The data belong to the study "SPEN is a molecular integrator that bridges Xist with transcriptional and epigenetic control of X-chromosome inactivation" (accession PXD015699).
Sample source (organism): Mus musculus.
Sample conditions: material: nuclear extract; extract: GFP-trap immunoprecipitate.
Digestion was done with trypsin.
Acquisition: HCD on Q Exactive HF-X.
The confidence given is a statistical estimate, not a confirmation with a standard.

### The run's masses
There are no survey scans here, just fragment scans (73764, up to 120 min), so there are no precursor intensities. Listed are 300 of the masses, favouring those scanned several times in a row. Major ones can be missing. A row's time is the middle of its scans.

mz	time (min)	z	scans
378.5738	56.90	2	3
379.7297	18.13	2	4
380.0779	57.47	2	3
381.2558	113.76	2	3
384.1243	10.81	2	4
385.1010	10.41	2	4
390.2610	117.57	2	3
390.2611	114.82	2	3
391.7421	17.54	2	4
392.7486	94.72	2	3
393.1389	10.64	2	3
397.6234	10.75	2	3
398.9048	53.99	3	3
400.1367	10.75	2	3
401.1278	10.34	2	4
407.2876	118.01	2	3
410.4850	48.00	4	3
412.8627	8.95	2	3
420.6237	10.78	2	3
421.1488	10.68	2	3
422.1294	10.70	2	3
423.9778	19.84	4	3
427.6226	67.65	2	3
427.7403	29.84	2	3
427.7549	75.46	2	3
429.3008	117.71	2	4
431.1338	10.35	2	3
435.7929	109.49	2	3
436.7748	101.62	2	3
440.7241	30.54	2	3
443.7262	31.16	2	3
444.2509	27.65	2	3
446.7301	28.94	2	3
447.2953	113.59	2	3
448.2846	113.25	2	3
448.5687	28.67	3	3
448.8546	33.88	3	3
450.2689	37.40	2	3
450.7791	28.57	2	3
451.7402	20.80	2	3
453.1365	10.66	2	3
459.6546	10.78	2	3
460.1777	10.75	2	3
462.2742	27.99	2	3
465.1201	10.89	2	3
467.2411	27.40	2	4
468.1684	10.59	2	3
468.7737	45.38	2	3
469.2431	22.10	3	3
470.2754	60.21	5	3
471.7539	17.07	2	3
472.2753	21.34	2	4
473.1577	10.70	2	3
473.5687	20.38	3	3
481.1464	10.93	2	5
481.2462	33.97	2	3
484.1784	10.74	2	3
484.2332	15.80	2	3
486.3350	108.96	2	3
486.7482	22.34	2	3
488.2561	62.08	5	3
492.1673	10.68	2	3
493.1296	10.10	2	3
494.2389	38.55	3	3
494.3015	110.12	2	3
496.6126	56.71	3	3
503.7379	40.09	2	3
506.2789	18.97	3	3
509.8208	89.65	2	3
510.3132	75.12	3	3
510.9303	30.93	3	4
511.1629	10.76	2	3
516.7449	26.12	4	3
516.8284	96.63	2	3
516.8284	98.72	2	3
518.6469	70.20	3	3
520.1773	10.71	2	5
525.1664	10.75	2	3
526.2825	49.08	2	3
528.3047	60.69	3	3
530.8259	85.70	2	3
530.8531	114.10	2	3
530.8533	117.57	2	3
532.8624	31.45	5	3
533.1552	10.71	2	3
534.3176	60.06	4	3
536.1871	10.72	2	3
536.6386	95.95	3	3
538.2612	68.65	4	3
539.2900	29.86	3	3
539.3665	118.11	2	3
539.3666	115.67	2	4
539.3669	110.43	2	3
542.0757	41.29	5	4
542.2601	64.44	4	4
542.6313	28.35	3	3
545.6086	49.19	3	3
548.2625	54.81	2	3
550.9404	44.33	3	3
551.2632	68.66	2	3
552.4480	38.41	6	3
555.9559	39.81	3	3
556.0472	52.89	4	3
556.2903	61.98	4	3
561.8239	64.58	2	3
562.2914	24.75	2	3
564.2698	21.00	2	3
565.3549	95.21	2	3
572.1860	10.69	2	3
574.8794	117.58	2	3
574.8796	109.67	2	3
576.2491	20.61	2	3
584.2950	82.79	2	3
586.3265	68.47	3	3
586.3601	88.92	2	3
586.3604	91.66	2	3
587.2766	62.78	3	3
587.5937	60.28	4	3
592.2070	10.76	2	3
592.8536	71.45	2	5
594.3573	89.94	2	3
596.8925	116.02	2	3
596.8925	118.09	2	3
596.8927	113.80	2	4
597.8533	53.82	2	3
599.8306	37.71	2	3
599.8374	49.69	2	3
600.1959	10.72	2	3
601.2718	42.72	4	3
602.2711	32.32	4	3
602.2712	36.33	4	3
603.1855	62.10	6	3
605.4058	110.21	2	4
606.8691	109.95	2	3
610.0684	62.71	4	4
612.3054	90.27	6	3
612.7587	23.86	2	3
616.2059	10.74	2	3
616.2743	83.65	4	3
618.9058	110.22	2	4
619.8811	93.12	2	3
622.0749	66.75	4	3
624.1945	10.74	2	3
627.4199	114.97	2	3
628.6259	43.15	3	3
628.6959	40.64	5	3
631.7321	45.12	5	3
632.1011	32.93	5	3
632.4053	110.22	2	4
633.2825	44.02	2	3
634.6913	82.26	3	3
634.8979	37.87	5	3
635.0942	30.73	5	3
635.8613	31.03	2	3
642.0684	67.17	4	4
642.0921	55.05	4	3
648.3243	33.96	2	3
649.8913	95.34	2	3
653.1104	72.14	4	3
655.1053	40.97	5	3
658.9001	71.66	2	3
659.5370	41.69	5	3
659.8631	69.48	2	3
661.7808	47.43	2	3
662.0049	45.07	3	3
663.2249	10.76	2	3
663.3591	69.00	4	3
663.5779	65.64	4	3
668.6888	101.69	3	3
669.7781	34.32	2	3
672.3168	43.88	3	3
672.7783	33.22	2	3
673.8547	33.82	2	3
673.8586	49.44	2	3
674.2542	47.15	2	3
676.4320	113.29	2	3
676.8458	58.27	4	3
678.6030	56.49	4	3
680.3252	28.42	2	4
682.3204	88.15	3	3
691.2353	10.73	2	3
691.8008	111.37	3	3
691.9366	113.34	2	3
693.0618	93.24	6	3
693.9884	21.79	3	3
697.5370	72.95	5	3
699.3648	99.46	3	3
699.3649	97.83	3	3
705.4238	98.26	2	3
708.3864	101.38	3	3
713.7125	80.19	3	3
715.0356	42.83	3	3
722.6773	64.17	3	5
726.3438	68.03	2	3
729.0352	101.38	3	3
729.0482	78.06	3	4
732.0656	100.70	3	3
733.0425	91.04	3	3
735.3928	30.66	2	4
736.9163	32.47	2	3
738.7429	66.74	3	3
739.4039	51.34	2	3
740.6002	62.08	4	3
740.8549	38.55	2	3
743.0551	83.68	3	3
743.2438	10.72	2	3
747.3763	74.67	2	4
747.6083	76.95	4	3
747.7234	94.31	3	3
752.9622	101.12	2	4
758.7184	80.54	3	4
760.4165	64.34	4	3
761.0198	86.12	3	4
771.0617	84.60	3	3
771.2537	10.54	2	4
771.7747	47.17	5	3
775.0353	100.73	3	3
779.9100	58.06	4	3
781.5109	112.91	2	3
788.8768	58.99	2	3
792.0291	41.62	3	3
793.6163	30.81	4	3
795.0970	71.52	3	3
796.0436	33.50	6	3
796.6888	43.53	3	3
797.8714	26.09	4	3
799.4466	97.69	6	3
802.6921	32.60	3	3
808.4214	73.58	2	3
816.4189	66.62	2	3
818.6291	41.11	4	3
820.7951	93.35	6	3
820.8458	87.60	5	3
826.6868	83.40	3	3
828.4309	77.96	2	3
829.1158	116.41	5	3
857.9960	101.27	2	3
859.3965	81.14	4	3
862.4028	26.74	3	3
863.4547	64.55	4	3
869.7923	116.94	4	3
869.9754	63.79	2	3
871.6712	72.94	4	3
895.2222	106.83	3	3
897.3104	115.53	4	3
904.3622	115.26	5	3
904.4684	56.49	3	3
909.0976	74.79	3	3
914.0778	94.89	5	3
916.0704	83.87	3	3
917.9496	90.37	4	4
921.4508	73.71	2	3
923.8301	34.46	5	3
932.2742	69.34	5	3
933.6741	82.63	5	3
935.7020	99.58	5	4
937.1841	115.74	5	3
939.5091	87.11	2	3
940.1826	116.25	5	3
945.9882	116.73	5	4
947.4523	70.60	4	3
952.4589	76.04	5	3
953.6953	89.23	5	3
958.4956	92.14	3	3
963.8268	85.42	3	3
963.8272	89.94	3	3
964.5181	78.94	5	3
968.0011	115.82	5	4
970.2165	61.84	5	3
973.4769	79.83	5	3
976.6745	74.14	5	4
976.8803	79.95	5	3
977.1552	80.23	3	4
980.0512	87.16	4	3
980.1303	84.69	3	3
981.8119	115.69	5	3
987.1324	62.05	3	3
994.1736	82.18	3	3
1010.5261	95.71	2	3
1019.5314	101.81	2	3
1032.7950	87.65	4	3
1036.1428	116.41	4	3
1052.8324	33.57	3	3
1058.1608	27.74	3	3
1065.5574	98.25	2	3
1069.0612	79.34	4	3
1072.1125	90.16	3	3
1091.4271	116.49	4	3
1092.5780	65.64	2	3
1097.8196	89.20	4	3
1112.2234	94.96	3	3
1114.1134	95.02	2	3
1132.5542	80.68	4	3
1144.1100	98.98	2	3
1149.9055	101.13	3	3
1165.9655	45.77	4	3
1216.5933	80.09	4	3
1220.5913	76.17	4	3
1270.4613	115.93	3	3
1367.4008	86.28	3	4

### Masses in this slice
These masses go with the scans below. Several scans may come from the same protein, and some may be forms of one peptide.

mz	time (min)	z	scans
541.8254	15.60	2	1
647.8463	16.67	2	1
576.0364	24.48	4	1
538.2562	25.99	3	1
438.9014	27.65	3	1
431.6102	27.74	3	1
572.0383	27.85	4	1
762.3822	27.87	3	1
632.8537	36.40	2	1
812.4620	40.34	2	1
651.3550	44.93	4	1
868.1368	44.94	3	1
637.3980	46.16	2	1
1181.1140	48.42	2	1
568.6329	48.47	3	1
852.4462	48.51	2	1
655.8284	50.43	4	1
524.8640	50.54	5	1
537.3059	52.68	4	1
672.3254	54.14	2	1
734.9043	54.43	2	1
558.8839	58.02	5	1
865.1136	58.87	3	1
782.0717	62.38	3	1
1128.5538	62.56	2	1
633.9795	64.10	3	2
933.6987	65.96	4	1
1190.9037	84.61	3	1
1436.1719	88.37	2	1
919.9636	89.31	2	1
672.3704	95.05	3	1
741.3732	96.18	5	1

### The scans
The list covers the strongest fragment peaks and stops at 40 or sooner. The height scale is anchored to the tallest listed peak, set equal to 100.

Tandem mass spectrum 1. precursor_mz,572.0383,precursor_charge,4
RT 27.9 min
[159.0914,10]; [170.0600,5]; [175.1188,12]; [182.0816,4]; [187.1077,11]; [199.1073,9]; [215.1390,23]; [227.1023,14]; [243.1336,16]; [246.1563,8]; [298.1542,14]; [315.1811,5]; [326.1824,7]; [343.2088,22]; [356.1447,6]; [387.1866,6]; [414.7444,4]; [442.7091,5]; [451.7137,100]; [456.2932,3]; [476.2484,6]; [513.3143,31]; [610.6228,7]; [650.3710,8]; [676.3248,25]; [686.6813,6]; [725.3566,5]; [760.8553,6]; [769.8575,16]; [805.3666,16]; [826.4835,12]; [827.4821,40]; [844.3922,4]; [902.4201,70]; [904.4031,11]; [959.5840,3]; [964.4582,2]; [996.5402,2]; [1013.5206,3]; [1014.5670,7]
Annotation: y_1 +R (175.1188), y_2 +A (246.1563), y_3 +P (343.2088), y_4 +I (456.2932), y_5 +G (513.3143), y_6 +H (650.3710), b_7 (725.3566), b_14^2+ (769.8575), b_17^3+ +PHG (610.6228), y_3-NH3 (326.1824), b_14-H2O^2+ (760.8553)
Suggested sequence: LDGERPGPNRNNMSPHGIPAR - probable
Protein: Metastasis-associated protein MTA1 (Mta1, Q8K4B0)
Looks chimeric with: IEPEEATEAR (2+), giving b_2 (243.1336), y_4 (476.2484), y_6 (676.3248), y_7 (805.3666), y_8 (902.4201)

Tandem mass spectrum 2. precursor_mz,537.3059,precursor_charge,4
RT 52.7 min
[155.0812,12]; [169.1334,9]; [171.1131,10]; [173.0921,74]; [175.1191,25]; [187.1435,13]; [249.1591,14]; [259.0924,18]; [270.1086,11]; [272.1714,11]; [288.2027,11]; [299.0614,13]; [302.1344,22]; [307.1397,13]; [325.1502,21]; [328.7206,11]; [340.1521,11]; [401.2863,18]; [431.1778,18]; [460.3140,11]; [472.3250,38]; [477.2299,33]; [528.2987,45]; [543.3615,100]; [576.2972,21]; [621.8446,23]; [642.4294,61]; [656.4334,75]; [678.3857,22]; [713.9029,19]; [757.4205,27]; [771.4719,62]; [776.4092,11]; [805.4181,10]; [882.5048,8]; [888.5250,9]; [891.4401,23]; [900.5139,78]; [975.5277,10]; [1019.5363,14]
Annotation: y_4 (477.2299), y_5 +V (576.2972), y_7 +SL (776.4092), y_8 +D (891.4401), y_9 +K (1019.5363), b_2 +GL (171.1131)
Suggested sequence: GLKPIQTIYLKDSLVSNEK - probable
Protein: Dual specificity protein kinase TTK (Ttk, P35761)
Looks chimeric with: TAEEVAALIR (2+), giving b_2 (173.0921), y_1 (175.1191), y_2 (288.2027), b_3 (302.1344), y_3 (401.2863), b_4 (431.1778), y_4 (472.3250), y_5 (543.3615), y_6 (642.4294), y_7 (771.4719), y_8 (900.5139)

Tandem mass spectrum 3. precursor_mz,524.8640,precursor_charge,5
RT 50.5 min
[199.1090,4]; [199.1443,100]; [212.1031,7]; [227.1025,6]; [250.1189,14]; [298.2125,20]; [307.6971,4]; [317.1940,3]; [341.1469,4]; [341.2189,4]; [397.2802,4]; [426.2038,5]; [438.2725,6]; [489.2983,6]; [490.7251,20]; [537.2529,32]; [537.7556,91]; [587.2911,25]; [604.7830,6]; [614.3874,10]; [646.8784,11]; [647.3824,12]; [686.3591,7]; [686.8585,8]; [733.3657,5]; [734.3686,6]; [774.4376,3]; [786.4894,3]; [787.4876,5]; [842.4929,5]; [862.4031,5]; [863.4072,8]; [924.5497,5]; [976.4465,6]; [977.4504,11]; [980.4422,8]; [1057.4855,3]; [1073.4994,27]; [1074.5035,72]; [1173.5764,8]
Annotation: y_5 (614.3874), y_5^2+ (307.6971), y_7 +DL (842.4929), b_7^2+ (426.2038), b_8 +E (980.4422), b_8^2+ (490.7251), b_10^2+ +VE (604.7830)
Suggested sequence: HAREVEEEVENPEMVDLPEKLK - possible
Protein: a variant or close relative of Metastasis-associated protein MTA1 (Mta1, Q8K4B0), if the peptide is right
Looks chimeric with: VVVVVPNEEDWKR (3+), giving b_2 (199.1443), b_3 (298.2125), b_4 (397.2802), y_5 (733.3657), y_6 (862.4031), y_7 (976.4465), y_8 (1073.4994)

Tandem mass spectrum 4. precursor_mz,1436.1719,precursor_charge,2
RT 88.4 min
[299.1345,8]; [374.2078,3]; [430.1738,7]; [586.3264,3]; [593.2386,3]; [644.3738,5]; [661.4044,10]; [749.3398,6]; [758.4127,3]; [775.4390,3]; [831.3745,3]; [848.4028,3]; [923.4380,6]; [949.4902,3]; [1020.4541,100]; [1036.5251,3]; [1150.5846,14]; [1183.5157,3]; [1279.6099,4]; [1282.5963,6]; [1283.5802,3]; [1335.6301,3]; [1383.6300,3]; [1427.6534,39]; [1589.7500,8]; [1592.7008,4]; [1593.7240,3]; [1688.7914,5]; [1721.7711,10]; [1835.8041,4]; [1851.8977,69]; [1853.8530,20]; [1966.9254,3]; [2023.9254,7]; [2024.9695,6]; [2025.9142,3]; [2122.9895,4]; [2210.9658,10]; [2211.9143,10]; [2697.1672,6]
Annotation: y_5 (661.4044), y_6 +N (775.4390), y_9 +SSS (1036.5251), y_10 +N (1150.5846), y_11 +E (1279.6099), y_13 +YF (1589.7500), y_15 +YV (1851.8977), y_16 +D (1966.9254), y_17 +G (2023.9254), y_18 +V (2122.9895), b_3 +(+42.01)-AAN (299.1345), b_4 +M (430.1738), b_5 +Y (593.2386), b_6 +R (749.3398), b_7 +V (848.4028), b_9 +GD (1020.4541), b_10 +Y (1183.5157), b_11 +V (1282.5963), b_13 +YF (1592.7008), b_14 +E (1721.7711), b_15 +N (1835.8041), b_19 (2210.9658), y_5-NH3 (644.3738), y_6-NH3 (758.4127), y_22-NH3^2+ (1335.6301), b_7-NH3 (831.3745), b_22-H2O^2+ (1283.5802), precursor-NH3^2+ (1427.6534), internal PYL (374.2078)
Suggested sequence: (+42.01)-AANMYRVGDYVYFENSSSNPYLIR - confident
Protein: Metastasis-associated protein MTA1 (Mta1, Q8K4B0) (or a close relative)

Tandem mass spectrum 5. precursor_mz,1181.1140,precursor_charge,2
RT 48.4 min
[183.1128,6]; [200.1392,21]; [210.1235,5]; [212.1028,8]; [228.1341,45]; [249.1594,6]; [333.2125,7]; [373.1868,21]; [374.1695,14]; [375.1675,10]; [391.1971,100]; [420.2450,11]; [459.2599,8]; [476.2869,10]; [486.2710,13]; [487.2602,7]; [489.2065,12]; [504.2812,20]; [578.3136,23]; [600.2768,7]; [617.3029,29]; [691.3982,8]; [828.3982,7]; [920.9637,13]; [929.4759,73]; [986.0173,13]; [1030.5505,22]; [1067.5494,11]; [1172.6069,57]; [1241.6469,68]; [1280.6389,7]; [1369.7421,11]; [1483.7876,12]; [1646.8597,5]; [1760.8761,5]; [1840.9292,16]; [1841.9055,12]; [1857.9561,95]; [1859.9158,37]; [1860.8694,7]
Annotation: y_3 +SVK (333.2125), y_4 +S (420.2450), y_6 +SA (578.3136), y_7 +I (691.3982), y_10 +PNQ (1030.5505), y_12 +PN (1241.6469), y_13 +K (1369.7421), y_14 +N (1483.7876), y_15 +Y (1646.8597), y_16 +N (1760.8761), y_17 +P (1857.9561), y_17^2+ (929.4759), y_18^2+ +I (986.0173), y_19^2+ +Y (1067.5494), b_2 +QV (228.1341), b_3 +Y (391.1971), b_4 +I (504.2812), y_17-NH3 (1840.9292), y_17-NH3^2+ (920.9637), b_2-H2O (210.1235), b_3-H2O (373.1868), b_3-NH3 (374.1695), b_4-H2O (486.2710), a_2 (200.1392), a_4 (476.2869), precursor-NH3^2+ (1172.6069), internal PN (212.1028), internal PNY (375.1675), internal PNYN (489.2065), internal PNYNK (617.3029)
Suggested sequence: QVYIPNYNKPNPNQISASSVK - confident
Protein: Metastasis-associated protein MTA1 (Mta1, Q8K4B0)

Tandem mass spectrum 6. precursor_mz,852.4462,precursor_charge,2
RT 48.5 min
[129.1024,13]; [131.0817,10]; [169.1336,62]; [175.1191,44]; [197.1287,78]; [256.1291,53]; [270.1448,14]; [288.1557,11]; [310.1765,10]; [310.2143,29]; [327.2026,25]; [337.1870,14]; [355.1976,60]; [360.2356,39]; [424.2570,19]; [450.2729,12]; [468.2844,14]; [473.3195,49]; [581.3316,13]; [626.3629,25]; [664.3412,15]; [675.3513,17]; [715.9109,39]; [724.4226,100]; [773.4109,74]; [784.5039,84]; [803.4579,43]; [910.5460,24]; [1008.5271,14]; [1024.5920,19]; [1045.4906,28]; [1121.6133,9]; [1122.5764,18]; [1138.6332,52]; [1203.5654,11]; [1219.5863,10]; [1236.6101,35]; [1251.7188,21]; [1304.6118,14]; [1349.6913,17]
Annotation: y_1 +R (175.1191), y_3 +GK (360.2356), y_4 +L (473.3195), y_7 +PTI (784.5039), y_9 +GS(+79.97) (1008.5271), y_10 +N (1122.5764), y_11 +N (1236.6101), y_12 +I (1349.6913), y_12^2+ (675.3513), y_14^2+ +PV (773.4109), b_3 +SAP (256.1291), b_4 +V (355.1976), b_5 +I (468.2844), y_9-H3PO4 (910.5460), y_10-H3PO4 (1024.5920), y_11-H3PO4 (1138.6332), y_11-NH3 (1219.5863), y_12-H3PO4 (1251.7188), y_12-H3PO4^2+ (626.3629), y_14-H3PO4^2+ (724.4226), b_4-H2O (337.1870), b_5-H2O (450.2729), a_2 (131.0817), a_4 (327.2026), precursor-H3PO4^2+ (803.4579), internal PV-CO (169.1336), internal PV (197.1287), internal PVI (310.2143), internal PVIN (424.2570)
Suggested sequence: SAPVINNGS(+79.97)PTILGKR - confident
Protein: Metastasis-associated protein MTA1 (Mta1, Q8K4B0)

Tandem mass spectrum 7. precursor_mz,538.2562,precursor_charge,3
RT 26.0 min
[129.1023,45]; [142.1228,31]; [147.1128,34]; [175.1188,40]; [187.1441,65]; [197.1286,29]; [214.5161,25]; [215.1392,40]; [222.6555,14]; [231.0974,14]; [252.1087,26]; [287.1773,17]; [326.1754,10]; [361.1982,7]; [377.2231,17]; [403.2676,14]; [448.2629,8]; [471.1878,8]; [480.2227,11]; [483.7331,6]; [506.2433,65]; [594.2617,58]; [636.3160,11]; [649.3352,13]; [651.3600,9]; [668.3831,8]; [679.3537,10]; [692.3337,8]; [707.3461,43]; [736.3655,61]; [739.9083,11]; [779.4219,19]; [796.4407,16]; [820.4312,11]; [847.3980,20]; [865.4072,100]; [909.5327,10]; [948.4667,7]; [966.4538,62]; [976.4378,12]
Annotation: -
Suggested sequence: none found

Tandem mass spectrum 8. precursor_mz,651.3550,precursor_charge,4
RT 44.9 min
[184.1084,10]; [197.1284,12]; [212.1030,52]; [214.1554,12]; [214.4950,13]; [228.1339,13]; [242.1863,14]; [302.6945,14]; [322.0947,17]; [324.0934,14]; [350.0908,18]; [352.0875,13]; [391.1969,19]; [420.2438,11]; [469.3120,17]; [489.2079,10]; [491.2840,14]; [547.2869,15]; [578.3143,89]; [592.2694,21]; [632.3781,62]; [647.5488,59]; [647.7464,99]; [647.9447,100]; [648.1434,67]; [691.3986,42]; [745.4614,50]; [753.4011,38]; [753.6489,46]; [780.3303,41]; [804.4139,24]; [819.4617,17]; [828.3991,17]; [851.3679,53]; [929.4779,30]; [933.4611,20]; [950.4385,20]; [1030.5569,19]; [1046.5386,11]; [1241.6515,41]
Against scan 5, the neutral mass is about 241.18 Da heavier. The peaks in common include scan 5's y_4, y_6, y_7, y_10, y_12 and y_17^2+. Moved by the same mass: that scan's b_2 to 469.3120 (b_4 here), b_3 to 632.3781 (b_5 here), b_4 to 745.4614 (b_6 here).
Annotation: y_4 (420.2438), y_5 +A (491.2840), y_6 +S (578.3143), y_7 +I (691.3986), y_8 +Q (819.4617), y_10 +PN (1030.5569), y_12 +PN (1241.6515), y_17^2+ (929.4779), b_2 +LK (242.1863), b_4 +QV (469.3120), b_5 +Y (632.3781), b_6 +I (745.4614), internal QVY (391.1969), internal PNYN (489.2079)
Suggested sequence: LKQVYIPNYNKPNPNQISASSVK - confident
Protein: Metastasis-associated protein MTA1 (Mta1, Q8K4B0)

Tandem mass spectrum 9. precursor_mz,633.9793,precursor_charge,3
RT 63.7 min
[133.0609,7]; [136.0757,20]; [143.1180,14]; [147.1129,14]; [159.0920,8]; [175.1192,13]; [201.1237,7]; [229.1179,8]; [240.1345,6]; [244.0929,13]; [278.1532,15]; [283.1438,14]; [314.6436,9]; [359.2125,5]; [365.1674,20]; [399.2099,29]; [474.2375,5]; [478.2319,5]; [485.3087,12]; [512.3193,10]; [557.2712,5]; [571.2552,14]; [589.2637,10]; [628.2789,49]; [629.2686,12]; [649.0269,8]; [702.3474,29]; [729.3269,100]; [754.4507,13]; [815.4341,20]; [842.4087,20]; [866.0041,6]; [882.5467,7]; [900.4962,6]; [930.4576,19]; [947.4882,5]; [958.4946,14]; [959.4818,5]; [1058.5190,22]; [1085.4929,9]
Annotation: y_1 +R (175.1192), y_3 +HS (399.2099), y_5 +GD (571.2552), y_6 +G (628.2789), y_6^2+ (314.6436), y_7 +T (729.3269), y_7^2+ (365.1674), y_8 +I (842.4087), y_10 +DQ (1085.4929), b_3 +KMV (359.2125), b_4 +D (474.2375), b_5 +D (589.2637), b_6 +L (702.3474), b_7 +L (815.4341), b_8 +D (930.4576), b_9 +Q (1058.5190), internal DL-CO (201.1237), internal DL (229.1179), internal DQ (244.0929)
Suggested sequence: KMVDDLLDQITGGDHSR - confident
Protein: Bromodomain-containing protein 9 (Brd9, Q3UQU0)

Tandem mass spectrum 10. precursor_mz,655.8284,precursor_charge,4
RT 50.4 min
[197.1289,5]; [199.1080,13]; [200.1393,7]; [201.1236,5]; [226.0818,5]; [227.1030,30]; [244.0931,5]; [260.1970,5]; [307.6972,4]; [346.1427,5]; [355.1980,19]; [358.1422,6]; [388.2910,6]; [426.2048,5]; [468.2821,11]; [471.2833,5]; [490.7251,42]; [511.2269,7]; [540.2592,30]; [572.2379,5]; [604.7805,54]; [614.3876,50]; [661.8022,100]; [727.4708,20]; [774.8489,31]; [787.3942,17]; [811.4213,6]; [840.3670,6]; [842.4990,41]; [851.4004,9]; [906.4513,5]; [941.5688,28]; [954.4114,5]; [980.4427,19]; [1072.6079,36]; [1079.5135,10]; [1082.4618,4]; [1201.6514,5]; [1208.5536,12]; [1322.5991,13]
Annotation: y_2 +LK (260.1970), y_3 +K (388.2910), y_5 +PE (614.3876), y_5^2+ (307.6972), y_6 +L (727.4708), y_7 +D (842.4990), y_8 +V (941.5688), y_8^2+ (471.2833), y_9 +M (1072.6079), y_10 +E (1201.6514), b_7 (851.4004), b_7^2+ (426.2048), b_8 +E (980.4427), b_8^2+ (490.7251), b_9 +V (1079.5135), b_9^2+ (540.2592), b_10 +E (1208.5536), b_10^2+ (604.7805), b_11 +N (1322.5991), b_11^2+ (661.8022), b_13^2+ +PE (774.8489), b_14^2+ +M (840.3670), internal PE-CO (199.1080), internal EN-H2O (226.0818), internal PE (227.1030), internal EN (244.0931), internal MVD (346.1427), internal PEK (355.1980), internal PEM (358.1422), internal LPEK (468.2821), internal PEMVD (572.2379)
Suggested sequence: HAREVEEEVENPEMVDLPEKLK - confident
Protein: a variant or close relative of Metastasis-associated protein MTA1 (Mta1, Q8K4B0)

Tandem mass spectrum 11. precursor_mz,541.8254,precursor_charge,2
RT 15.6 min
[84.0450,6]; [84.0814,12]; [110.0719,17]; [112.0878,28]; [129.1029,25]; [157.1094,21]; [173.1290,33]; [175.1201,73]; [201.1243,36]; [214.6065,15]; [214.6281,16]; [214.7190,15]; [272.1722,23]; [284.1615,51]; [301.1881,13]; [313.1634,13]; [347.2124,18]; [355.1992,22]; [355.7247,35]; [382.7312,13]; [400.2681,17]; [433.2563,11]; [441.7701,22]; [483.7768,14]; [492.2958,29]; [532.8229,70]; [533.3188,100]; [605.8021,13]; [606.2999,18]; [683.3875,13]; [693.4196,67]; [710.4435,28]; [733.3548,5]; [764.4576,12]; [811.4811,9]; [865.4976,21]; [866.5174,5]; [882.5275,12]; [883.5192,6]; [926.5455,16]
Annotation: y_1 +R (175.1201), y_2 +P (272.1722), y_3 +K (400.2681), y_6 +PGR (710.4435), y_6^2+ (355.7247), y_8 +TA (882.5275), y_8^2+ (441.7701), y_9^2+ +T (492.2958), b_2 +VT (201.1243), b_7 (683.3875), b_8 +K (811.4811), y_1-H2O (157.1094), y_6-NH3 (693.4196), y_6-NH3^2+ (347.2124), y_7-NH3 (764.4576), y_7-NH3^2+ (382.7312), y_8-NH3 (865.4976), y_8-NH3^2+ (433.2563), y_9-NH3^2+ (483.7768), b_3-H2O (284.1615), b_4-H2O (355.1992), a_2 (173.1290), precursor-H2O^2+ (532.8229), precursor-NH3^2+ (533.3188), immonium K-NH3 (84.0814), immonium R-NH3 (112.0878)
Suggested sequence: VTTAPGRKPR - confident
Protein: High mobility group protein HMG-I/HMG-Y (Hmga1, P17095)

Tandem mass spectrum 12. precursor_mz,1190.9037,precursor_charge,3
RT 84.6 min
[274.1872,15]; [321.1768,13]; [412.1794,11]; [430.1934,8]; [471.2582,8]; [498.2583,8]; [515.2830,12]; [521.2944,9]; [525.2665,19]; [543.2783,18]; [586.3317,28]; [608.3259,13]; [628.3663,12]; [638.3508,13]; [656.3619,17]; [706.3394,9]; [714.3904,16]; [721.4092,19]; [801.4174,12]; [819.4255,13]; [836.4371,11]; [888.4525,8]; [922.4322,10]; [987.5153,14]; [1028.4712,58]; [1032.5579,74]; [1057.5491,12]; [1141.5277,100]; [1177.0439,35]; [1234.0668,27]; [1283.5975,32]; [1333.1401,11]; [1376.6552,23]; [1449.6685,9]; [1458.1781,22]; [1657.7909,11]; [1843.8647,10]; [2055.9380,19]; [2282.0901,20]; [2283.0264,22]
Annotation: y_3 +SSK (321.1768), y_5 +SL (521.2944), y_6 +S (608.3259), y_7 +L (721.4092), y_8 +D (836.4371), y_10 +PV (1032.5579), y_15 (1657.7909), y_17 +AD (1843.8647), y_17^2+ (922.4322), y_19 +PD (2055.9380), y_19^2+ (1028.4712), y_21^2+ +PE (1141.5277), y_22^2+ +A (1177.0439), y_23^2+ +N (1234.0668), y_24^2+ +V (1283.5975), y_25^2+ +V (1333.1401), y_26^2+ +S (1376.6552), y_27^2+ +Y (1458.1781), b_5 (430.1934), b_6 +L (543.2783), b_7 +L (656.3619), b_8 +Y (819.4255), y_27-NH3^2+ (1449.6685), b_5-H2O (412.1794), b_6-H2O (525.2665), b_7-H2O (638.3508), b_8-H2O (801.4174), b_9-H2O (888.4525), b_10-H2O (987.5153), b_22-H2O (2283.0264), a_6 (515.2830), a_7 (628.3663)
Suggested sequence: LGDGSLLYSVVNAPEPDADEEETHPVDLSSLSSK - confident
Protein: Bromodomain-containing protein 9 (Brd9, Q3UQU0)

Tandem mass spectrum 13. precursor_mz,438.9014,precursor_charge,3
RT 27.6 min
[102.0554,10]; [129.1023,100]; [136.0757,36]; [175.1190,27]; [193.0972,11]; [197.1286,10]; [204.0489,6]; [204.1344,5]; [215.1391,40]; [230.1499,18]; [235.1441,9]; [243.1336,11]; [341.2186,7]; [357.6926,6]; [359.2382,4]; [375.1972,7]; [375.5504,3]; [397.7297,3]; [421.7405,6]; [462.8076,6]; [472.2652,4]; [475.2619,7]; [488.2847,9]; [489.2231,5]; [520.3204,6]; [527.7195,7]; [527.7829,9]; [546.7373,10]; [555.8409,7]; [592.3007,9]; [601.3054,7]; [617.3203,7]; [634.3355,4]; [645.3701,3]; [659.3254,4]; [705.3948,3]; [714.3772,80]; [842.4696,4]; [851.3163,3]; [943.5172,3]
Annotation: y_1 +R (175.1190), y_3 +AE (375.1972), y_4 +I (488.2847), y_5 +E (617.3203), y_6 +P (714.3772), y_6^2+ (357.6926), y_7 +K (842.4696), y_7^2+ (421.7405), y_8 +T (943.5172), y_8^2+ (472.2652), y_10^2+ +EE (601.3054), b_2 +LE (243.1336), y_9-H2O^2+ (527.7829), y_10-H2O^2+ (592.3007), a_2 (215.1391), internal TK (230.1499), immonium E (102.0554)
Suggested sequence: LEETKPEIAER - confident
Protein: Dual specificity protein kinase TTK (Ttk, P35761)

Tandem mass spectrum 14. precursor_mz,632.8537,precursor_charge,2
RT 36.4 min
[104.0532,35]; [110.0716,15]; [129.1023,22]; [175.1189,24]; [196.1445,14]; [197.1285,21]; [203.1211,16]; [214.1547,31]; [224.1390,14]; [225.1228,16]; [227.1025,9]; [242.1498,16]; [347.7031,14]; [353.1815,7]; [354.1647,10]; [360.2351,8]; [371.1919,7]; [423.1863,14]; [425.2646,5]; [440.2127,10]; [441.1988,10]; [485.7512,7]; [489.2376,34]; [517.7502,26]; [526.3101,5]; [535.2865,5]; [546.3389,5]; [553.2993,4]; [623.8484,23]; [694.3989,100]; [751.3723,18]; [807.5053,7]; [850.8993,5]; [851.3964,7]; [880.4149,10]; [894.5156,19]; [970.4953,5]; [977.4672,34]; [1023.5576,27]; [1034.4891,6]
Annotation: y_1 +R (175.1189), y_3 +HI (425.2646), y_4 +T (526.3101), y_6 +PA (694.3989), y_6^2+ (347.7031), y_8 +SL (894.5156), y_9 +E (1023.5576), b_2 +QL (242.1498), b_3 +E (371.1919), b_2-H2O (224.1390), b_2-NH3 (225.1228), b_3-H2O (353.1815), b_3-NH3 (354.1647), b_4-H2O (440.2127), b_4-NH3 (441.1988), b_5-H2O (553.2993), a_2 (214.1547), precursor-H2O^2+ (623.8484), immonium H (110.0716)
Suggested sequence: QLESLPATHIR - confident
Protein: Metastasis-associated protein MTA1 (Mta1, Q8K4B0)

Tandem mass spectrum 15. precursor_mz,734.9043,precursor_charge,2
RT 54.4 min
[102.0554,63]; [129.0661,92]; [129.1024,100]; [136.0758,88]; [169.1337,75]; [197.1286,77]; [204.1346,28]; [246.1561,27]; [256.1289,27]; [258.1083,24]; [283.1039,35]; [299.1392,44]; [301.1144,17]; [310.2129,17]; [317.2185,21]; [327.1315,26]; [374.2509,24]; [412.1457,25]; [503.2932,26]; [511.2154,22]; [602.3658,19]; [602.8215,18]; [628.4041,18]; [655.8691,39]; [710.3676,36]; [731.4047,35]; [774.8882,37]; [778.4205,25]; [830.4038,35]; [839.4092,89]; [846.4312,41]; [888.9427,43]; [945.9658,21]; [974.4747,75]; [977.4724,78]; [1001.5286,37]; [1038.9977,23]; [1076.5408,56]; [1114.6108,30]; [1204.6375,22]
Compared with scan 6, this peptide measures about 235.08 Da lighter. Shared peaks include scan 6's b_3. Shifted by that mass, divided by the ion's charge: that scan's y_11 to 1001.5286 (y_10 here), y_12 to 1114.6108 (y_11 here), y_14^2+ to 655.8691 (y_13^2+ here).
Annotation: y_2 +GK (204.1346), y_3 +L (317.2185), y_6 +PTI (628.4041), y_10 (1001.5286), y_11 +I (1114.6108), y_13^2+ +PV (655.8691), b_3 +SAP (256.1289), y_1-H2O (129.1024)
Suggested sequence: SAPVINN(+0.98)GSPTILGK - likely; else SAPVIN(+0.98)NGSPTILGK - unlikely
Protein: Metastasis-associated protein MTA1 (Mta1, Q8K4B0)

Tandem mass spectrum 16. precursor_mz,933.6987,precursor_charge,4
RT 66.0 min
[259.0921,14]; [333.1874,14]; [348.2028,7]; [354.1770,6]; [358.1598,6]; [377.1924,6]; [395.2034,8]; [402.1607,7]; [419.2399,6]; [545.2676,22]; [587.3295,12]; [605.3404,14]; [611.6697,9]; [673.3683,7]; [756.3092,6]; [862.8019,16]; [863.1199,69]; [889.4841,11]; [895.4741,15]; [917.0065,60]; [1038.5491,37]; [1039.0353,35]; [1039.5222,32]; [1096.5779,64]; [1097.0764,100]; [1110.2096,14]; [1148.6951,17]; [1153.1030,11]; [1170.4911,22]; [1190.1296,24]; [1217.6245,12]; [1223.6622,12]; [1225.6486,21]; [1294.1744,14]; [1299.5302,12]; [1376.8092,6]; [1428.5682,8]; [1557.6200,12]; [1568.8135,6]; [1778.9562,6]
Annotation: y_9 (1148.6951), y_11 +DL (1376.8092), y_15^2+ (917.0065), y_15^3+ (611.6697), y_17^2+ +EN (1038.5491), b_5 (354.1770), b_9 (756.3092), b_13 (1170.4911), b_14 +E (1299.5302), b_15 +E (1428.5682), b_16 +E (1557.6200), internal EVE (358.1598)
Suggested sequence: AGPGADTGEEGEVEEEVENPEMVDLPEKLKHQLR - probable
Protein: Metastasis-associated protein MTA1 (Mta1, Q8K4B0)

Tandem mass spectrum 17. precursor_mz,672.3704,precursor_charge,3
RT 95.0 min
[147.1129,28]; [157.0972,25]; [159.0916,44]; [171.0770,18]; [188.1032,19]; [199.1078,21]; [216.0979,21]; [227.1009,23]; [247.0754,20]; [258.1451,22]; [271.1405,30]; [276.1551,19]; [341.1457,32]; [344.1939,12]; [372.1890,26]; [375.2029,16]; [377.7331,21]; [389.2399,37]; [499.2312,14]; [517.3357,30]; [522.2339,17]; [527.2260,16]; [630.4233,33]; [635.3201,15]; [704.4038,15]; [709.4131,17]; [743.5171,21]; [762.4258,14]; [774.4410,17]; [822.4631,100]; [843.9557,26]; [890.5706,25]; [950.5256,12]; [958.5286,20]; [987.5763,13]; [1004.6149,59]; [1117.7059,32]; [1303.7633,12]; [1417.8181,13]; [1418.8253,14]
Annotation: y_1 +K (147.1129), y_2 +E (276.1551), y_3 +L (389.2399), y_4 +K (517.3357), y_5 +L (630.4233), y_7 +FL (890.5706), y_8 +N (1004.6149), y_9 +L (1117.7059), y_10 +W (1303.7633), y_11 +N (1417.8181), y_11^2+ (709.4131), y_13^2+ +PE (822.4631), y_16^2+ +GNT (958.5286), b_2 +VG (157.0972), b_3 +N (271.1405), b_4 +T (372.1890), y_2-H2O (258.1451), y_8-NH3 (987.5763), a_4 (344.1939), internal NT-CO (188.1032), internal TP (199.1078), internal NT (216.0979), internal PE (227.1009), internal PEN (341.1457), internal LNF (375.2029), internal PENW (527.2260), immonium W (159.0916), y_11 13C (1418.8253)
Suggested sequence: VGNTPENWLNFLLKLEK - confident
Protein: Dual specificity protein kinase TTK (Ttk, P35761)

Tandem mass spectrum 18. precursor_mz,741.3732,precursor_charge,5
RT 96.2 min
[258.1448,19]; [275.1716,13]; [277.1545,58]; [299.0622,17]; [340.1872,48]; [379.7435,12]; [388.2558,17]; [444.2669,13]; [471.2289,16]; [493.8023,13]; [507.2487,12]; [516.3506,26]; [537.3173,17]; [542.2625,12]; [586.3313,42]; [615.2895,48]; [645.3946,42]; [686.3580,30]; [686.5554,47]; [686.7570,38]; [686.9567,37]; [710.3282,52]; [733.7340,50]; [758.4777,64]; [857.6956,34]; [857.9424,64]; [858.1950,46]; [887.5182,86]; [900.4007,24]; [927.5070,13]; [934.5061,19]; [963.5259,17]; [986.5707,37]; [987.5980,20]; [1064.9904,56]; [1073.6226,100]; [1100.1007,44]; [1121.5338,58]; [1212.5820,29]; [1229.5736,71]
Annotation: -
Suggested sequence: unknown

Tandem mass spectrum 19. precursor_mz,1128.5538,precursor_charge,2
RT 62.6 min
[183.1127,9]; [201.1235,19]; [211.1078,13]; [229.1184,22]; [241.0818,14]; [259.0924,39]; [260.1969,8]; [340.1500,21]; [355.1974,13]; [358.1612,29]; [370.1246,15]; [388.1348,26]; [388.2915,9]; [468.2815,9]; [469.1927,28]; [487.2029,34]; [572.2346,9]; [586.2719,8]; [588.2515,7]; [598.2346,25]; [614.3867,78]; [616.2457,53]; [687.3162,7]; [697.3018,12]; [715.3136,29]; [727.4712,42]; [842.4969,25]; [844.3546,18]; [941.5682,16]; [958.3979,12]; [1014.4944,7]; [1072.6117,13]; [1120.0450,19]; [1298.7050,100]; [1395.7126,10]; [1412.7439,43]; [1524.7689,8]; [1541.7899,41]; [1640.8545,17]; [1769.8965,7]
Compared with scan 10, the neutral mass is about 364.19 Da lighter. Recurring here: that scan's y_2, y_3, y_5, y_6, y_7, y_8 and y_9. Shifted by that mass: that scan's b_7 to 487.2029 (b_4 here), b_8 to 616.2457 (b_5 here), b_9 to 715.3136 (b_6 here), b_10 to 844.3546 (b_7 here), b_11 to 958.3979 (b_8 here).
Annotation: y_2 +LK (260.1969), y_3 +K (388.2915), y_5 +PE (614.3867), y_6 +L (727.4712), y_7 +D (842.4969), y_8 +V (941.5682), y_9 +M (1072.6117), y_11 +PE (1298.7050), y_12 +N (1412.7439), y_13 +E (1541.7899), y_14 +V (1640.8545), y_15 +E (1769.8965), y_17^2+ +EE (1014.4944), b_2 +EV (229.1184), b_3 +E (358.1612), b_4 +E (487.2029), b_5 +E (616.2457), b_6 +V (715.3136), b_7 +E (844.3546), b_8 +N (958.3979), y_12-NH3 (1395.7126), y_13-NH3 (1524.7689), b_2-H2O (211.1078), b_3-H2O (340.1500), b_4-H2O (469.1927), b_5-H2O (598.2346), b_6-H2O (697.3018), a_2 (201.1235), a_5 (588.2515), a_6 (687.3162), precursor-NH3^2+ (1120.0450), internal EE-H2O (241.0818), internal EE (259.0924), internal PEK (355.1974), internal EEE-H2O (370.1246), internal EEE (388.1348), internal LPEK (468.2815), internal PEMVD (572.2346)
Suggested sequence: EVEEEVENPEMVDLPEKLK - confident
Protein: Metastasis-associated protein MTA1 (Mta1, Q8K4B0)

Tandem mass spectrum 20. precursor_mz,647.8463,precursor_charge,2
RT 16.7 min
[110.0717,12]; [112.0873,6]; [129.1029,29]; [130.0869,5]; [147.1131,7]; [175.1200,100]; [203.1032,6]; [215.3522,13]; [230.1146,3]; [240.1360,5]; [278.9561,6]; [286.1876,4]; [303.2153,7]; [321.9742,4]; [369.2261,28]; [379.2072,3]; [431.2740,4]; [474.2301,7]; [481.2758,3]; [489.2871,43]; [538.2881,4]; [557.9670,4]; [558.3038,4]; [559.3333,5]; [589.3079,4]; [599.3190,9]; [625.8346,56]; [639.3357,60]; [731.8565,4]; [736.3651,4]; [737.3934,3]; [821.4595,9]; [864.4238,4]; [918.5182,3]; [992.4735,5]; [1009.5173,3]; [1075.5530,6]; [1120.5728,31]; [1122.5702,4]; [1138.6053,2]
Annotation: y_1 +R (175.1200), y_2 +K (303.2153), y_3 +Q (431.2740), y_4 +Q (559.3333), y_6 +YV (821.4595), y_7^2+ +R (489.2871), b_2 +TT (203.1032), b_4 +DR (474.2301), b_6 +YV (736.3651), b_7 +Q (864.4238), b_8 +Q (992.4735), b_9 +K (1120.5728), y_2-NH3 (286.1876), y_8-NH3^2+ (538.2881), precursor-NH3^2+ (639.3357), immonium R-NH3 (112.0873)
Suggested sequence: TTDRYVQQKR - confident
Protein: Metastasis-associated protein MTA1 (Mta1, Q8K4B0) (or a close relative)

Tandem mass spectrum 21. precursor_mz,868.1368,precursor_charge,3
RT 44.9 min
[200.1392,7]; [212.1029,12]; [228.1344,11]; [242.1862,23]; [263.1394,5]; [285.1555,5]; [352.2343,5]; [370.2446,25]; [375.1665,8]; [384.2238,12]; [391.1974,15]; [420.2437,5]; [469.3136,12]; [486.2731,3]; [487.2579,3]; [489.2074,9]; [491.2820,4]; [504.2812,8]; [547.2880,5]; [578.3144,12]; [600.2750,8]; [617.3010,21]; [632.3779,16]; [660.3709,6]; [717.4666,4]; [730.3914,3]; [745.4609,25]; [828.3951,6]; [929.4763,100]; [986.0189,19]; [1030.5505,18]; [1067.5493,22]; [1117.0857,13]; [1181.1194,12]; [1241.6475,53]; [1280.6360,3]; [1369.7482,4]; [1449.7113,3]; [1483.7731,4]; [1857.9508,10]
Same neutral mass as scan 8, at another charge and at about the same time. The peaks in common include scan 8's b_5, b_6, y_4, y_5, y_6, y_10, y_12 and y_17^2+.
Annotation: y_4 (420.2437), y_5 +A (491.2820), y_6 +S (578.3144), y_10 (1030.5505), y_12 +PN (1241.6475), y_13 +K (1369.7482), y_14 +N (1483.7731), y_17 +PNY (1857.9508), y_17^2+ (929.4763), y_18^2+ +I (986.0189), y_19^2+ +Y (1067.5493), y_20^2+ +V (1117.0857), y_21^2+ +Q (1181.1194), b_2 +LK (242.1862), b_3 +Q (370.2446), b_4 +V (469.3136), b_5 +Y (632.3779), b_6 +I (745.4609), b_3-H2O (352.2343), a_6 (717.4666), internal QV-CO (200.1392), internal PN (212.1029), internal QV (228.1344), internal VY (263.1394), internal PNY (375.1665), internal QVY (391.1974), internal PNYN (489.2074), internal QVYI (504.2812), internal PNYNK (617.3010)
Suggested sequence: LKQVYIPNYNKPNPNQISASSVK - confident
Protein: Metastasis-associated protein MTA1 (Mta1, Q8K4B0)

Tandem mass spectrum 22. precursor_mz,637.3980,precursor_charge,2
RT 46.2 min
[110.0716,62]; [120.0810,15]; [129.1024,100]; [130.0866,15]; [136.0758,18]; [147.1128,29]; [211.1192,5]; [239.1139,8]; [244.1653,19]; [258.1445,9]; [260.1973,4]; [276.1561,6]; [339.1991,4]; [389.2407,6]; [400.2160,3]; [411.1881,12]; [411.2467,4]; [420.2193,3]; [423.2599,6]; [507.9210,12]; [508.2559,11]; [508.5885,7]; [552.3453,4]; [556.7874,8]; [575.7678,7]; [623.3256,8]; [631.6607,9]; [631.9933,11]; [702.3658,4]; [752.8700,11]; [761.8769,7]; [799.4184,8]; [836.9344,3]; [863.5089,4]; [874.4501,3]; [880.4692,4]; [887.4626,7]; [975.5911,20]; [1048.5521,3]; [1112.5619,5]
Annotation: y_1 +K (147.1128), y_2 +L (260.1973), y_3 +Y (423.2599), y_8 (975.5911), y_9^2+ +K (552.3453), y_1-H2O (129.1024), y_1-NH3 (130.0866), immonium Y (136.0758)
Suggested sequence: GLKPIQTIYLK - confident
Protein: Dual specificity protein kinase TTK (Ttk, P35761)
Looks chimeric with: HTQIRPTMFPPTDLEK (3+), giving b_2 (239.1139), y_2 (276.1561), y_3 (389.2407), y_6 (702.3658), y_7 (799.4184), b_9 (1112.5619)

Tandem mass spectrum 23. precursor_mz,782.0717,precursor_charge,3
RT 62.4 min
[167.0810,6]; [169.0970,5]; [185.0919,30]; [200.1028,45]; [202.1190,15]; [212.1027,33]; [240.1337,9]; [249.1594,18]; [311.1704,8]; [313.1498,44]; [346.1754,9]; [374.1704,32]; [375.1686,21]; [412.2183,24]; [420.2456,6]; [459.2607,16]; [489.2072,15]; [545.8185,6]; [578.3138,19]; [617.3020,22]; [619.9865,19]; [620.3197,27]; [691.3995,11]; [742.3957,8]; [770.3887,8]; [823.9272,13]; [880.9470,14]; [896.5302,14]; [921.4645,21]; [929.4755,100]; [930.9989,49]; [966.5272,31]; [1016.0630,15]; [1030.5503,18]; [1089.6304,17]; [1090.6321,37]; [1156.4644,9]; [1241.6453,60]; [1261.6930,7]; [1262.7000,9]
Against scan 5, the neutral mass is about 17.02 Da lighter. Recurring here: scan 5's y_4, y_6, y_7, y_10, y_12 and y_17^2+. Moved by the same mass: that scan's b_3 to 374.1704.
Annotation: y_4 (420.2456), y_6 +SA (578.3138), y_7 +I (691.3995), y_10 +PNQ (1030.5503), y_12 +PN (1241.6453), y_14^2+ +NK (742.3957), y_15^2+ +Y (823.9272), y_16^2+ +N (880.9470), y_17^2+ +P (929.4755), b_3 +(-17.03)-QVY (374.1704), a_3 (346.1754), internal PNY (375.1686), internal PNYN (489.2072), internal PNYNK (617.3020)
Suggested sequence: (-17.03)-QVYIPNYNKPNPNQISASSVK - confident
Protein: Metastasis-associated protein MTA1 (Mta1, Q8K4B0)

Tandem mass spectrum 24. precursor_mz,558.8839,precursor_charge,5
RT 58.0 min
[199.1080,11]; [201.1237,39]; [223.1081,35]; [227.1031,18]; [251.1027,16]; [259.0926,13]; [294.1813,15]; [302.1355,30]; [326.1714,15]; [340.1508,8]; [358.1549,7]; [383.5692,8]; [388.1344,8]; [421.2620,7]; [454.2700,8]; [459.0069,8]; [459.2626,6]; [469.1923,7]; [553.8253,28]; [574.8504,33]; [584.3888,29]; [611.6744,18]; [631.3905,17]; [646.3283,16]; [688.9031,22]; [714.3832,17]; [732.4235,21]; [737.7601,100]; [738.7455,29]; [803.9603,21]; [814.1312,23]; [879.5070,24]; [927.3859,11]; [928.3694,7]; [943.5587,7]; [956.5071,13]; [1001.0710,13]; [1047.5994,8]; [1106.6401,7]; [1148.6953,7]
Annotation: y_9 (1148.6953), y_9^2+ (574.8504), y_9^3+ (383.5692), y_10^2+ +L (631.3905), y_10^3+ (421.2620), y_11^2+ +D (688.9031), y_13^2+ +MV (803.9603), y_15^3+ +PE (611.6744), b_3-H2O (340.1508), b_4-H2O (469.1923), a_2 (201.1237), internal DLP (326.1714), internal EEE (388.1344)
Suggested sequence: EVEEEVENPEMVDLPEKLKHQLR - probable
Protein: Metastasis-associated protein MTA1 (Mta1, Q8K4B0)

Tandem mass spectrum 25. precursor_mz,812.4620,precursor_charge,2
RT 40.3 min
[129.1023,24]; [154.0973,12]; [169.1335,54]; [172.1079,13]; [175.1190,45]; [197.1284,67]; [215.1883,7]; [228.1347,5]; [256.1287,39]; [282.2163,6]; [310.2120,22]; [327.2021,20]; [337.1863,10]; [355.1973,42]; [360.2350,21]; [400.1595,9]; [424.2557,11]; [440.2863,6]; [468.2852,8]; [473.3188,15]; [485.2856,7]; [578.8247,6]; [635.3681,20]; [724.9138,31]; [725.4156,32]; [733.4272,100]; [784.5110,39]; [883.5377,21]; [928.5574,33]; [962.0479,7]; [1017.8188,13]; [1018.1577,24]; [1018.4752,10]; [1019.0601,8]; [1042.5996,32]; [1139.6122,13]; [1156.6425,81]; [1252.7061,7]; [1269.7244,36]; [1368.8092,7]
Compared with scan 6, this peptide measures about 79.97 Da lighter. Shared peaks include that scan's b_3, b_4, b_5, y_1, y_3, y_4 and y_7. Shifted by that mass, divided by the ion's charge: that scan's y_9 to 928.5574, y_10 to 1042.5996, y_11 to 1156.6425, y_12 to 1269.7244, y_12^2+ to 635.3681.
Annotation: y_1 +R (175.1190), y_3 +GK (360.2350), y_4 +L (473.3188), y_7 +PTI (784.5110), y_9 +GS (928.5574), y_10 +N (1042.5996), y_11 +N (1156.6425), y_11^2+ (578.8247), y_12 +I (1269.7244), y_12^2+ (635.3681), y_14^2+ +PV (733.4272), b_3 +SAP (256.1287), b_4 +V (355.1973), b_5 +I (468.2852), y_11-NH3 (1139.6122), y_12-NH3 (1252.7061), y_14-NH3^2+ (724.9138), b_4-H2O (337.1863), a_3 (228.1347), a_4 (327.2021), a_5 (440.2863), internal PV-CO (169.1335), internal PV (197.1284), internal PVI (310.2120), internal PVIN (424.2557), y_14-NH3^2+ 13C (725.4156)
Suggested sequence: SAPVINNGSPTILGKR - confident
Protein: Metastasis-associated protein MTA1 (Mta1, Q8K4B0)

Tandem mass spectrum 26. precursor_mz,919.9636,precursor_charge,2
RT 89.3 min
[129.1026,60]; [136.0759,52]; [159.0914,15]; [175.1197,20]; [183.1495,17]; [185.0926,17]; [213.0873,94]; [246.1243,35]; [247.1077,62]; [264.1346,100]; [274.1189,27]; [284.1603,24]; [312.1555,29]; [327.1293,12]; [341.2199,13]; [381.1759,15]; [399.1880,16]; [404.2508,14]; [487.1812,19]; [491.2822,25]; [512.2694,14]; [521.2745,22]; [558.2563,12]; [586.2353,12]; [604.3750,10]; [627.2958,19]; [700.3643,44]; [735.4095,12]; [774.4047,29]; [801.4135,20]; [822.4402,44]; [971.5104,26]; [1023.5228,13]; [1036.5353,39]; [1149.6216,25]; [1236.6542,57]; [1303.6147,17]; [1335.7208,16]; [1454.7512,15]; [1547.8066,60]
Annotation: y_4 (404.2508), y_5 +S (491.2822), y_7 +ML (735.4095), y_8 +S (822.4402), y_10 +DV (1036.5353), y_11 +L (1149.6216), y_12 +S (1236.6542), y_13 +V (1335.7208), y_15 +PD (1547.8066), y_15^2+ (774.4047), y_1-H2O (129.1026), b_2-H2O (274.1189), b_4-NH3 (487.1812), a_2 (264.1346), internal PD-CO (185.0926), internal PD (213.0873), internal PDV (312.1555), internal PDVS (399.1880), internal PDVSL (512.2694), internal PDVSLD (627.2958), immonium Y (136.0759)
Suggested sequence: QYPDVSLDVSMLSSLGK - confident
Protein: Bromodomain-containing protein 9 (Brd9, Q3UQU0)

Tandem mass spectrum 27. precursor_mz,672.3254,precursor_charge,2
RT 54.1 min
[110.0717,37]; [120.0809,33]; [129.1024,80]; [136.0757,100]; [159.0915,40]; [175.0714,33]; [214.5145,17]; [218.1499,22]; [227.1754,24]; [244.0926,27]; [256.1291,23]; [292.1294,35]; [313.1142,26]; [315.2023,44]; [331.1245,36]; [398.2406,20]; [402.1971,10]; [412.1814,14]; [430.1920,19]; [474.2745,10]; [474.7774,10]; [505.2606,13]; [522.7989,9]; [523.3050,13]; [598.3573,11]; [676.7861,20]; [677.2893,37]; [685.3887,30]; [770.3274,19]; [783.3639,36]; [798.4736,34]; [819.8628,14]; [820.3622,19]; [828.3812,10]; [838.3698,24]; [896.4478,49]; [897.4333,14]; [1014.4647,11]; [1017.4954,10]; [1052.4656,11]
Annotation: y_2 +AK (218.1499), y_3 +P (315.2023), y_7 (783.3639), y_8 +L (896.4478), b_2 +SS (175.0714), y_1-H2O (129.1024), y_4-H3PO4 (398.2406), y_6-H3PO4 (598.3573), y_7-H3PO4 (685.3887), y_8-H3PO4 (798.4736), b_3-H2O (244.0926), b_4-H2O (331.1245), b_5-H2O (430.1920)
Suggested sequence: SSSSVLSSLT(+79.97)PAK - likely; else SSSSVLSS(+79.97)LTPAK - unlikely
Protein: Metastasis-associated protein MTA1 (Mta1, Q8K4B0)

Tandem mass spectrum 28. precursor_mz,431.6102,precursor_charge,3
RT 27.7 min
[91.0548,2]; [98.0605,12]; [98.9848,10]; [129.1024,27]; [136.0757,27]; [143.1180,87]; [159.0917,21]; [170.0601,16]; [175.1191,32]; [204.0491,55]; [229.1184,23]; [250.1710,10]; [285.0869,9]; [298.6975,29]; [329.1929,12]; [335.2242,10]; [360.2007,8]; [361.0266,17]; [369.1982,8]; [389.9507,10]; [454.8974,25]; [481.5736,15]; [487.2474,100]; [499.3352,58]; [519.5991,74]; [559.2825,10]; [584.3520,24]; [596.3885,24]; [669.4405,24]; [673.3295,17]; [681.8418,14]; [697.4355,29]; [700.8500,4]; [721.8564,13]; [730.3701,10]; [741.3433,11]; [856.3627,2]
Annotation: y_1 +R (175.1191), y_4 +PVK (499.3352), y_4^2+ (250.1710), y_5 +P (596.3885), y_5^2+ (298.6975), b_6 (584.3520), b_7 +L (697.4355), a_7 (669.4405)
Suggested sequence: LIRGGSLPPVKR - probable
Protein: Metastasis-associated protein MTA1 (Mta1, Q8K4B0)

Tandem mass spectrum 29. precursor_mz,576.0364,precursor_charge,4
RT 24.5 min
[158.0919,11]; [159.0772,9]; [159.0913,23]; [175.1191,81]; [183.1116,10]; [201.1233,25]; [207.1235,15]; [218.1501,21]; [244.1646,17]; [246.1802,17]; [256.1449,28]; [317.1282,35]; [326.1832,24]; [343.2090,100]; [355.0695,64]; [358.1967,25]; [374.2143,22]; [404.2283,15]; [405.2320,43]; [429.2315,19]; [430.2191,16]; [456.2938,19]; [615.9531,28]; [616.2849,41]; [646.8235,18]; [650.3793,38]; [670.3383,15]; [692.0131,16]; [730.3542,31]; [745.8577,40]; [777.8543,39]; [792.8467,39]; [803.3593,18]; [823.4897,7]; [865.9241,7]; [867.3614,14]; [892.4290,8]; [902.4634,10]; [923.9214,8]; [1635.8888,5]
Compared with scan 1, the neutral mass is about 15.99 Da heavier. Shared peaks include scan 1's y_1, y_3, y_4 and y_6. Moved by the same mass, divided by the ion's charge: that scan's b_14^2+ to 777.8543, b_17^3+ to 615.9531.
Annotation: y_1 +R (175.1191), y_3 +PA (343.2090), y_4 +I (456.2938), y_6 +HG (650.3793), y_7^2+ +P (374.2143), y_16^2+ (865.9241), b_14^2+ (777.8543), b_17^3+ +PHG (615.9531), y_1-NH3 (158.0919), y_3-NH3 (326.1832), a_2 (201.1233), b_17^3+ 13C (616.2849)
Suggested sequence: LDGERPGPNRNNM(+15.99)SPHGIPAR - probable
Protein: Metastasis-associated protein MTA1 (Mta1, Q8K4B0)

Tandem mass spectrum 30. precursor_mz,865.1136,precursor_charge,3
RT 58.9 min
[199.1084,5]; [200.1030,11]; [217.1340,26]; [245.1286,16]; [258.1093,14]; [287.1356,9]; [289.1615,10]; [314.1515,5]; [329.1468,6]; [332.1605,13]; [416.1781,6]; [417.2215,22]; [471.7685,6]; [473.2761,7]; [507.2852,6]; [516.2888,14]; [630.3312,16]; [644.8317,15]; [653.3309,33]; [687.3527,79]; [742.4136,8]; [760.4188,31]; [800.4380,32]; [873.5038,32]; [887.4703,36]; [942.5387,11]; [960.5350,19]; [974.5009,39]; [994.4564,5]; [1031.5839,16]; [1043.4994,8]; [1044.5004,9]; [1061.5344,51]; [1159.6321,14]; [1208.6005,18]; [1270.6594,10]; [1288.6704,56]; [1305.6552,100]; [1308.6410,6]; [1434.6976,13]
Annotation: y_2 +NR (289.1615), y_3 +Q (417.2215), y_4 +V (516.2888), y_5 +N (630.3312), y_6 +G (687.3527), y_7 +L (800.4380), y_8 +S (887.4703), y_9 +S (974.5009), y_10 +S (1061.5344), y_11 +F (1208.6005), y_12 +P (1305.6552), y_12^2+ (653.3309), y_13 +E (1434.6976), b_5 (473.2761), b_8 +STV (760.4188), b_9 +L (873.5038), b_10 +S (960.5350), b_12 +AQ (1159.6321), b_13 +E (1288.6704), y_10-NH3 (1044.5004), b_2-NH3 (199.1084), b_8-H2O (742.4136), b_10-H2O^2+ (471.7685), b_11-H2O^2+ (507.2852), b_13-H2O (1270.6594), internal AQ (200.1030), internal PF-CO (217.1340), internal PF (245.1286), internal QE (258.1093), internal SAQ (287.1356), internal PFS-H2O (314.1515), internal AQE (329.1468), internal PFS (332.1605), internal SAQE (416.1781)
Suggested sequence: KSVSASTVLSAQEPFSSSLGNVQNR - confident
Protein: Dual specificity protein kinase TTK (Ttk, P35761)

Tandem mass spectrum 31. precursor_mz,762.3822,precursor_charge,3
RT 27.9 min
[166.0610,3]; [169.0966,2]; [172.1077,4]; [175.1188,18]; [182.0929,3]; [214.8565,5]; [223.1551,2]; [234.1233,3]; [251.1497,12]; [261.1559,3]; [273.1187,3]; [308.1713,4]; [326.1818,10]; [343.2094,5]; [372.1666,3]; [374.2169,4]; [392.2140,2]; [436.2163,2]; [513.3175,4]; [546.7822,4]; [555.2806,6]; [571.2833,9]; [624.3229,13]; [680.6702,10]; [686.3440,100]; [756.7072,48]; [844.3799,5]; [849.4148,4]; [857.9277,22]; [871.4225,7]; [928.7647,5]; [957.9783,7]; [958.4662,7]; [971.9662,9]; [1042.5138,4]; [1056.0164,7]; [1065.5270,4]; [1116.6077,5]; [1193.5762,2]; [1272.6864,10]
Same neutral mass as scan 1, at another charge and at about the same time. Recurring here: that scan's y_1, y_3 and y_5.
Annotation: y_1 +R (175.1188), y_3 +PA (343.2094), y_3^2+ (172.1077), y_5 +GI (513.3175), y_7^2+ +PH (374.2169), y_11 (1193.5762), y_16^2+ (857.9277), y_19^3+ +GER (686.3440), b_5 (571.2833), b_10^2+ (546.7822), b_18^2+ (971.9662), b_20^2+ +PA (1056.0164), y_3-NH3 (326.1818), y_16-NH3^2+ (849.4148), precursor-NH3^3+ (756.7072), internal HGI (308.1713)
Suggested sequence: LDGERPGPNRNNMSPHGIPAR - probable
Protein: Metastasis-associated protein MTA1 (Mta1, Q8K4B0)

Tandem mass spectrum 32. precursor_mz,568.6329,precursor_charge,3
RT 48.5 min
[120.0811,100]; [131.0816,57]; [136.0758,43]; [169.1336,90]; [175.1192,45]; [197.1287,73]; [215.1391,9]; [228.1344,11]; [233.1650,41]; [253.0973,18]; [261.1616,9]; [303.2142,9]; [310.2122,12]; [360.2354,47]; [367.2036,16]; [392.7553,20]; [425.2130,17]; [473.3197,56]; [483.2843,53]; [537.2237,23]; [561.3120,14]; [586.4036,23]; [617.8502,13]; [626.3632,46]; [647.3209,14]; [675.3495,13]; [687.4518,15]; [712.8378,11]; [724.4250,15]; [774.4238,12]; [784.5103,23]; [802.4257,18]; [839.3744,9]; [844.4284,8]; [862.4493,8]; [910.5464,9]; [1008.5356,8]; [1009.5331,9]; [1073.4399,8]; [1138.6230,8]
Same neutral mass as scan 6, at another charge and at about the same time. Recurring here: scan 6's y_1, y_3, y_4, y_7 and y_12^2+.
Annotation: y_1 +R (175.1192), y_2 +K (303.2142), y_3 +G (360.2354), y_4 +L (473.3197), y_5 +I (586.4036), y_6 +T (687.4518), y_7 +P (784.5103), y_7^2+ (392.7553), y_12^2+ (675.3495), y_9-H3PO4 (910.5464), y_11-H3PO4 (1138.6230), y_12-H3PO4^2+ (626.3632), y_14-H3PO4^2+ (724.4250), a_2 (131.0816), a_3 (228.1344), internal PVI (310.2122)
Suggested sequence: SAPVINNGS(+79.97)PTILGKR - probable
Protein: Metastasis-associated protein MTA1 (Mta1, Q8K4B0)

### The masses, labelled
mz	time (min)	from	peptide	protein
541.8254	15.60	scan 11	VTTAPGRKPR	Hmga1
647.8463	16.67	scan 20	TTDRYVQQKR	Mta1 (or a close relative)
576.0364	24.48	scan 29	LDGERPGPNRNNM(+15.99)SPHGIPAR	Mta1
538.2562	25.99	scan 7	unassigned	-
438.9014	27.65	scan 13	LEETKPEIAER	Ttk
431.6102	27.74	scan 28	LIRGGSLPPVKR	Mta1
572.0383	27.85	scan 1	LDGERPGPNRNNMSPHGIPAR	Mta1
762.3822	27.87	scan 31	LDGERPGPNRNNMSPHGIPAR	Mta1
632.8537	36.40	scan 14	QLESLPATHIR	Mta1
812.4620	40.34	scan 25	SAPVINNGSPTILGKR	Mta1
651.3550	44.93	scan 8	LKQVYIPNYNKPNPNQISASSVK	Mta1
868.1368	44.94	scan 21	LKQVYIPNYNKPNPNQISASSVK	Mta1
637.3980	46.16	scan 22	GLKPIQTIYLK	Ttk
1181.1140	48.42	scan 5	QVYIPNYNKPNPNQISASSVK	Mta1
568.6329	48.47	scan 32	SAPVINNGS(+79.97)PTILGKR	Mta1
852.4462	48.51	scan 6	SAPVINNGS(+79.97)PTILGKR	Mta1
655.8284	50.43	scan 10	HAREVEEEVENPEMVDLPEKLK	a variant or close relative of Mta1
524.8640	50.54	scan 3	HAREVEEEVENPEMVDLPEKLK (uncertain)	a variant or close relative of Mta1, if the peptide is right
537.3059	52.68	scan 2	GLKPIQTIYLKDSLVSNEK	Ttk
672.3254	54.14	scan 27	SSSSVLSSLT(+79.97)PAK (site uncertain)	Mta1
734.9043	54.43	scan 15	SAPVINN(+0.98)GSPTILGK (site uncertain)	Mta1
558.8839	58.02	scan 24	EVEEEVENPEMVDLPEKLKHQLR	Mta1
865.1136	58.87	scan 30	KSVSASTVLSAQEPFSSSLGNVQNR	Ttk
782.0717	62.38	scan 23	(-17.03)-QVYIPNYNKPNPNQISASSVK	Mta1
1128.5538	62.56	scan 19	EVEEEVENPEMVDLPEKLK	Mta1
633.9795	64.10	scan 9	KMVDDLLDQITGGDHSR	Brd9
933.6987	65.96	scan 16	AGPGADTGEEGEVEEEVENPEMVDLPEKLKHQLR	Mta1
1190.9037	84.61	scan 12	LGDGSLLYSVVNAPEPDADEEETHPVDLSSLSSK	Brd9
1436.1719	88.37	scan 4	(+42.01)-AANMYRVGDYVYFENSSSNPYLIR	Mta1 (or a close relative)
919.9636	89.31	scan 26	QYPDVSLDVSMLSSLGK	Brd9
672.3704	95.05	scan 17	VGNTPENWLNFLLKLEK	Ttk
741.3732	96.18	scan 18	unassigned	-

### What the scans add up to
- Scans 1, 4, 5, 6, 8, 10, 14, 15, 16, 19, 20, 21, 23, 24, 25, 27, 28, 29, 31 and 32: 14 peptides of Metastasis-associated protein MTA1 (Mta1, Q8K4B0) or of its close relatives. Scan 3 may belong here too.
- Scans 2, 13, 17, 22 and 30: 5 peptides of Dual specificity protein kinase TTK (Ttk, P35761). These scans cover residues 54-70, 197-221, 347-365 and 387-397 of its 856 residues.
- Scans 9, 12 and 26: 3 peptides of Bromodomain-containing protein 9 (Brd9, Q3UQU0). These scans cover residues 328-361, 437-453 and 493-509 of its 596 residues.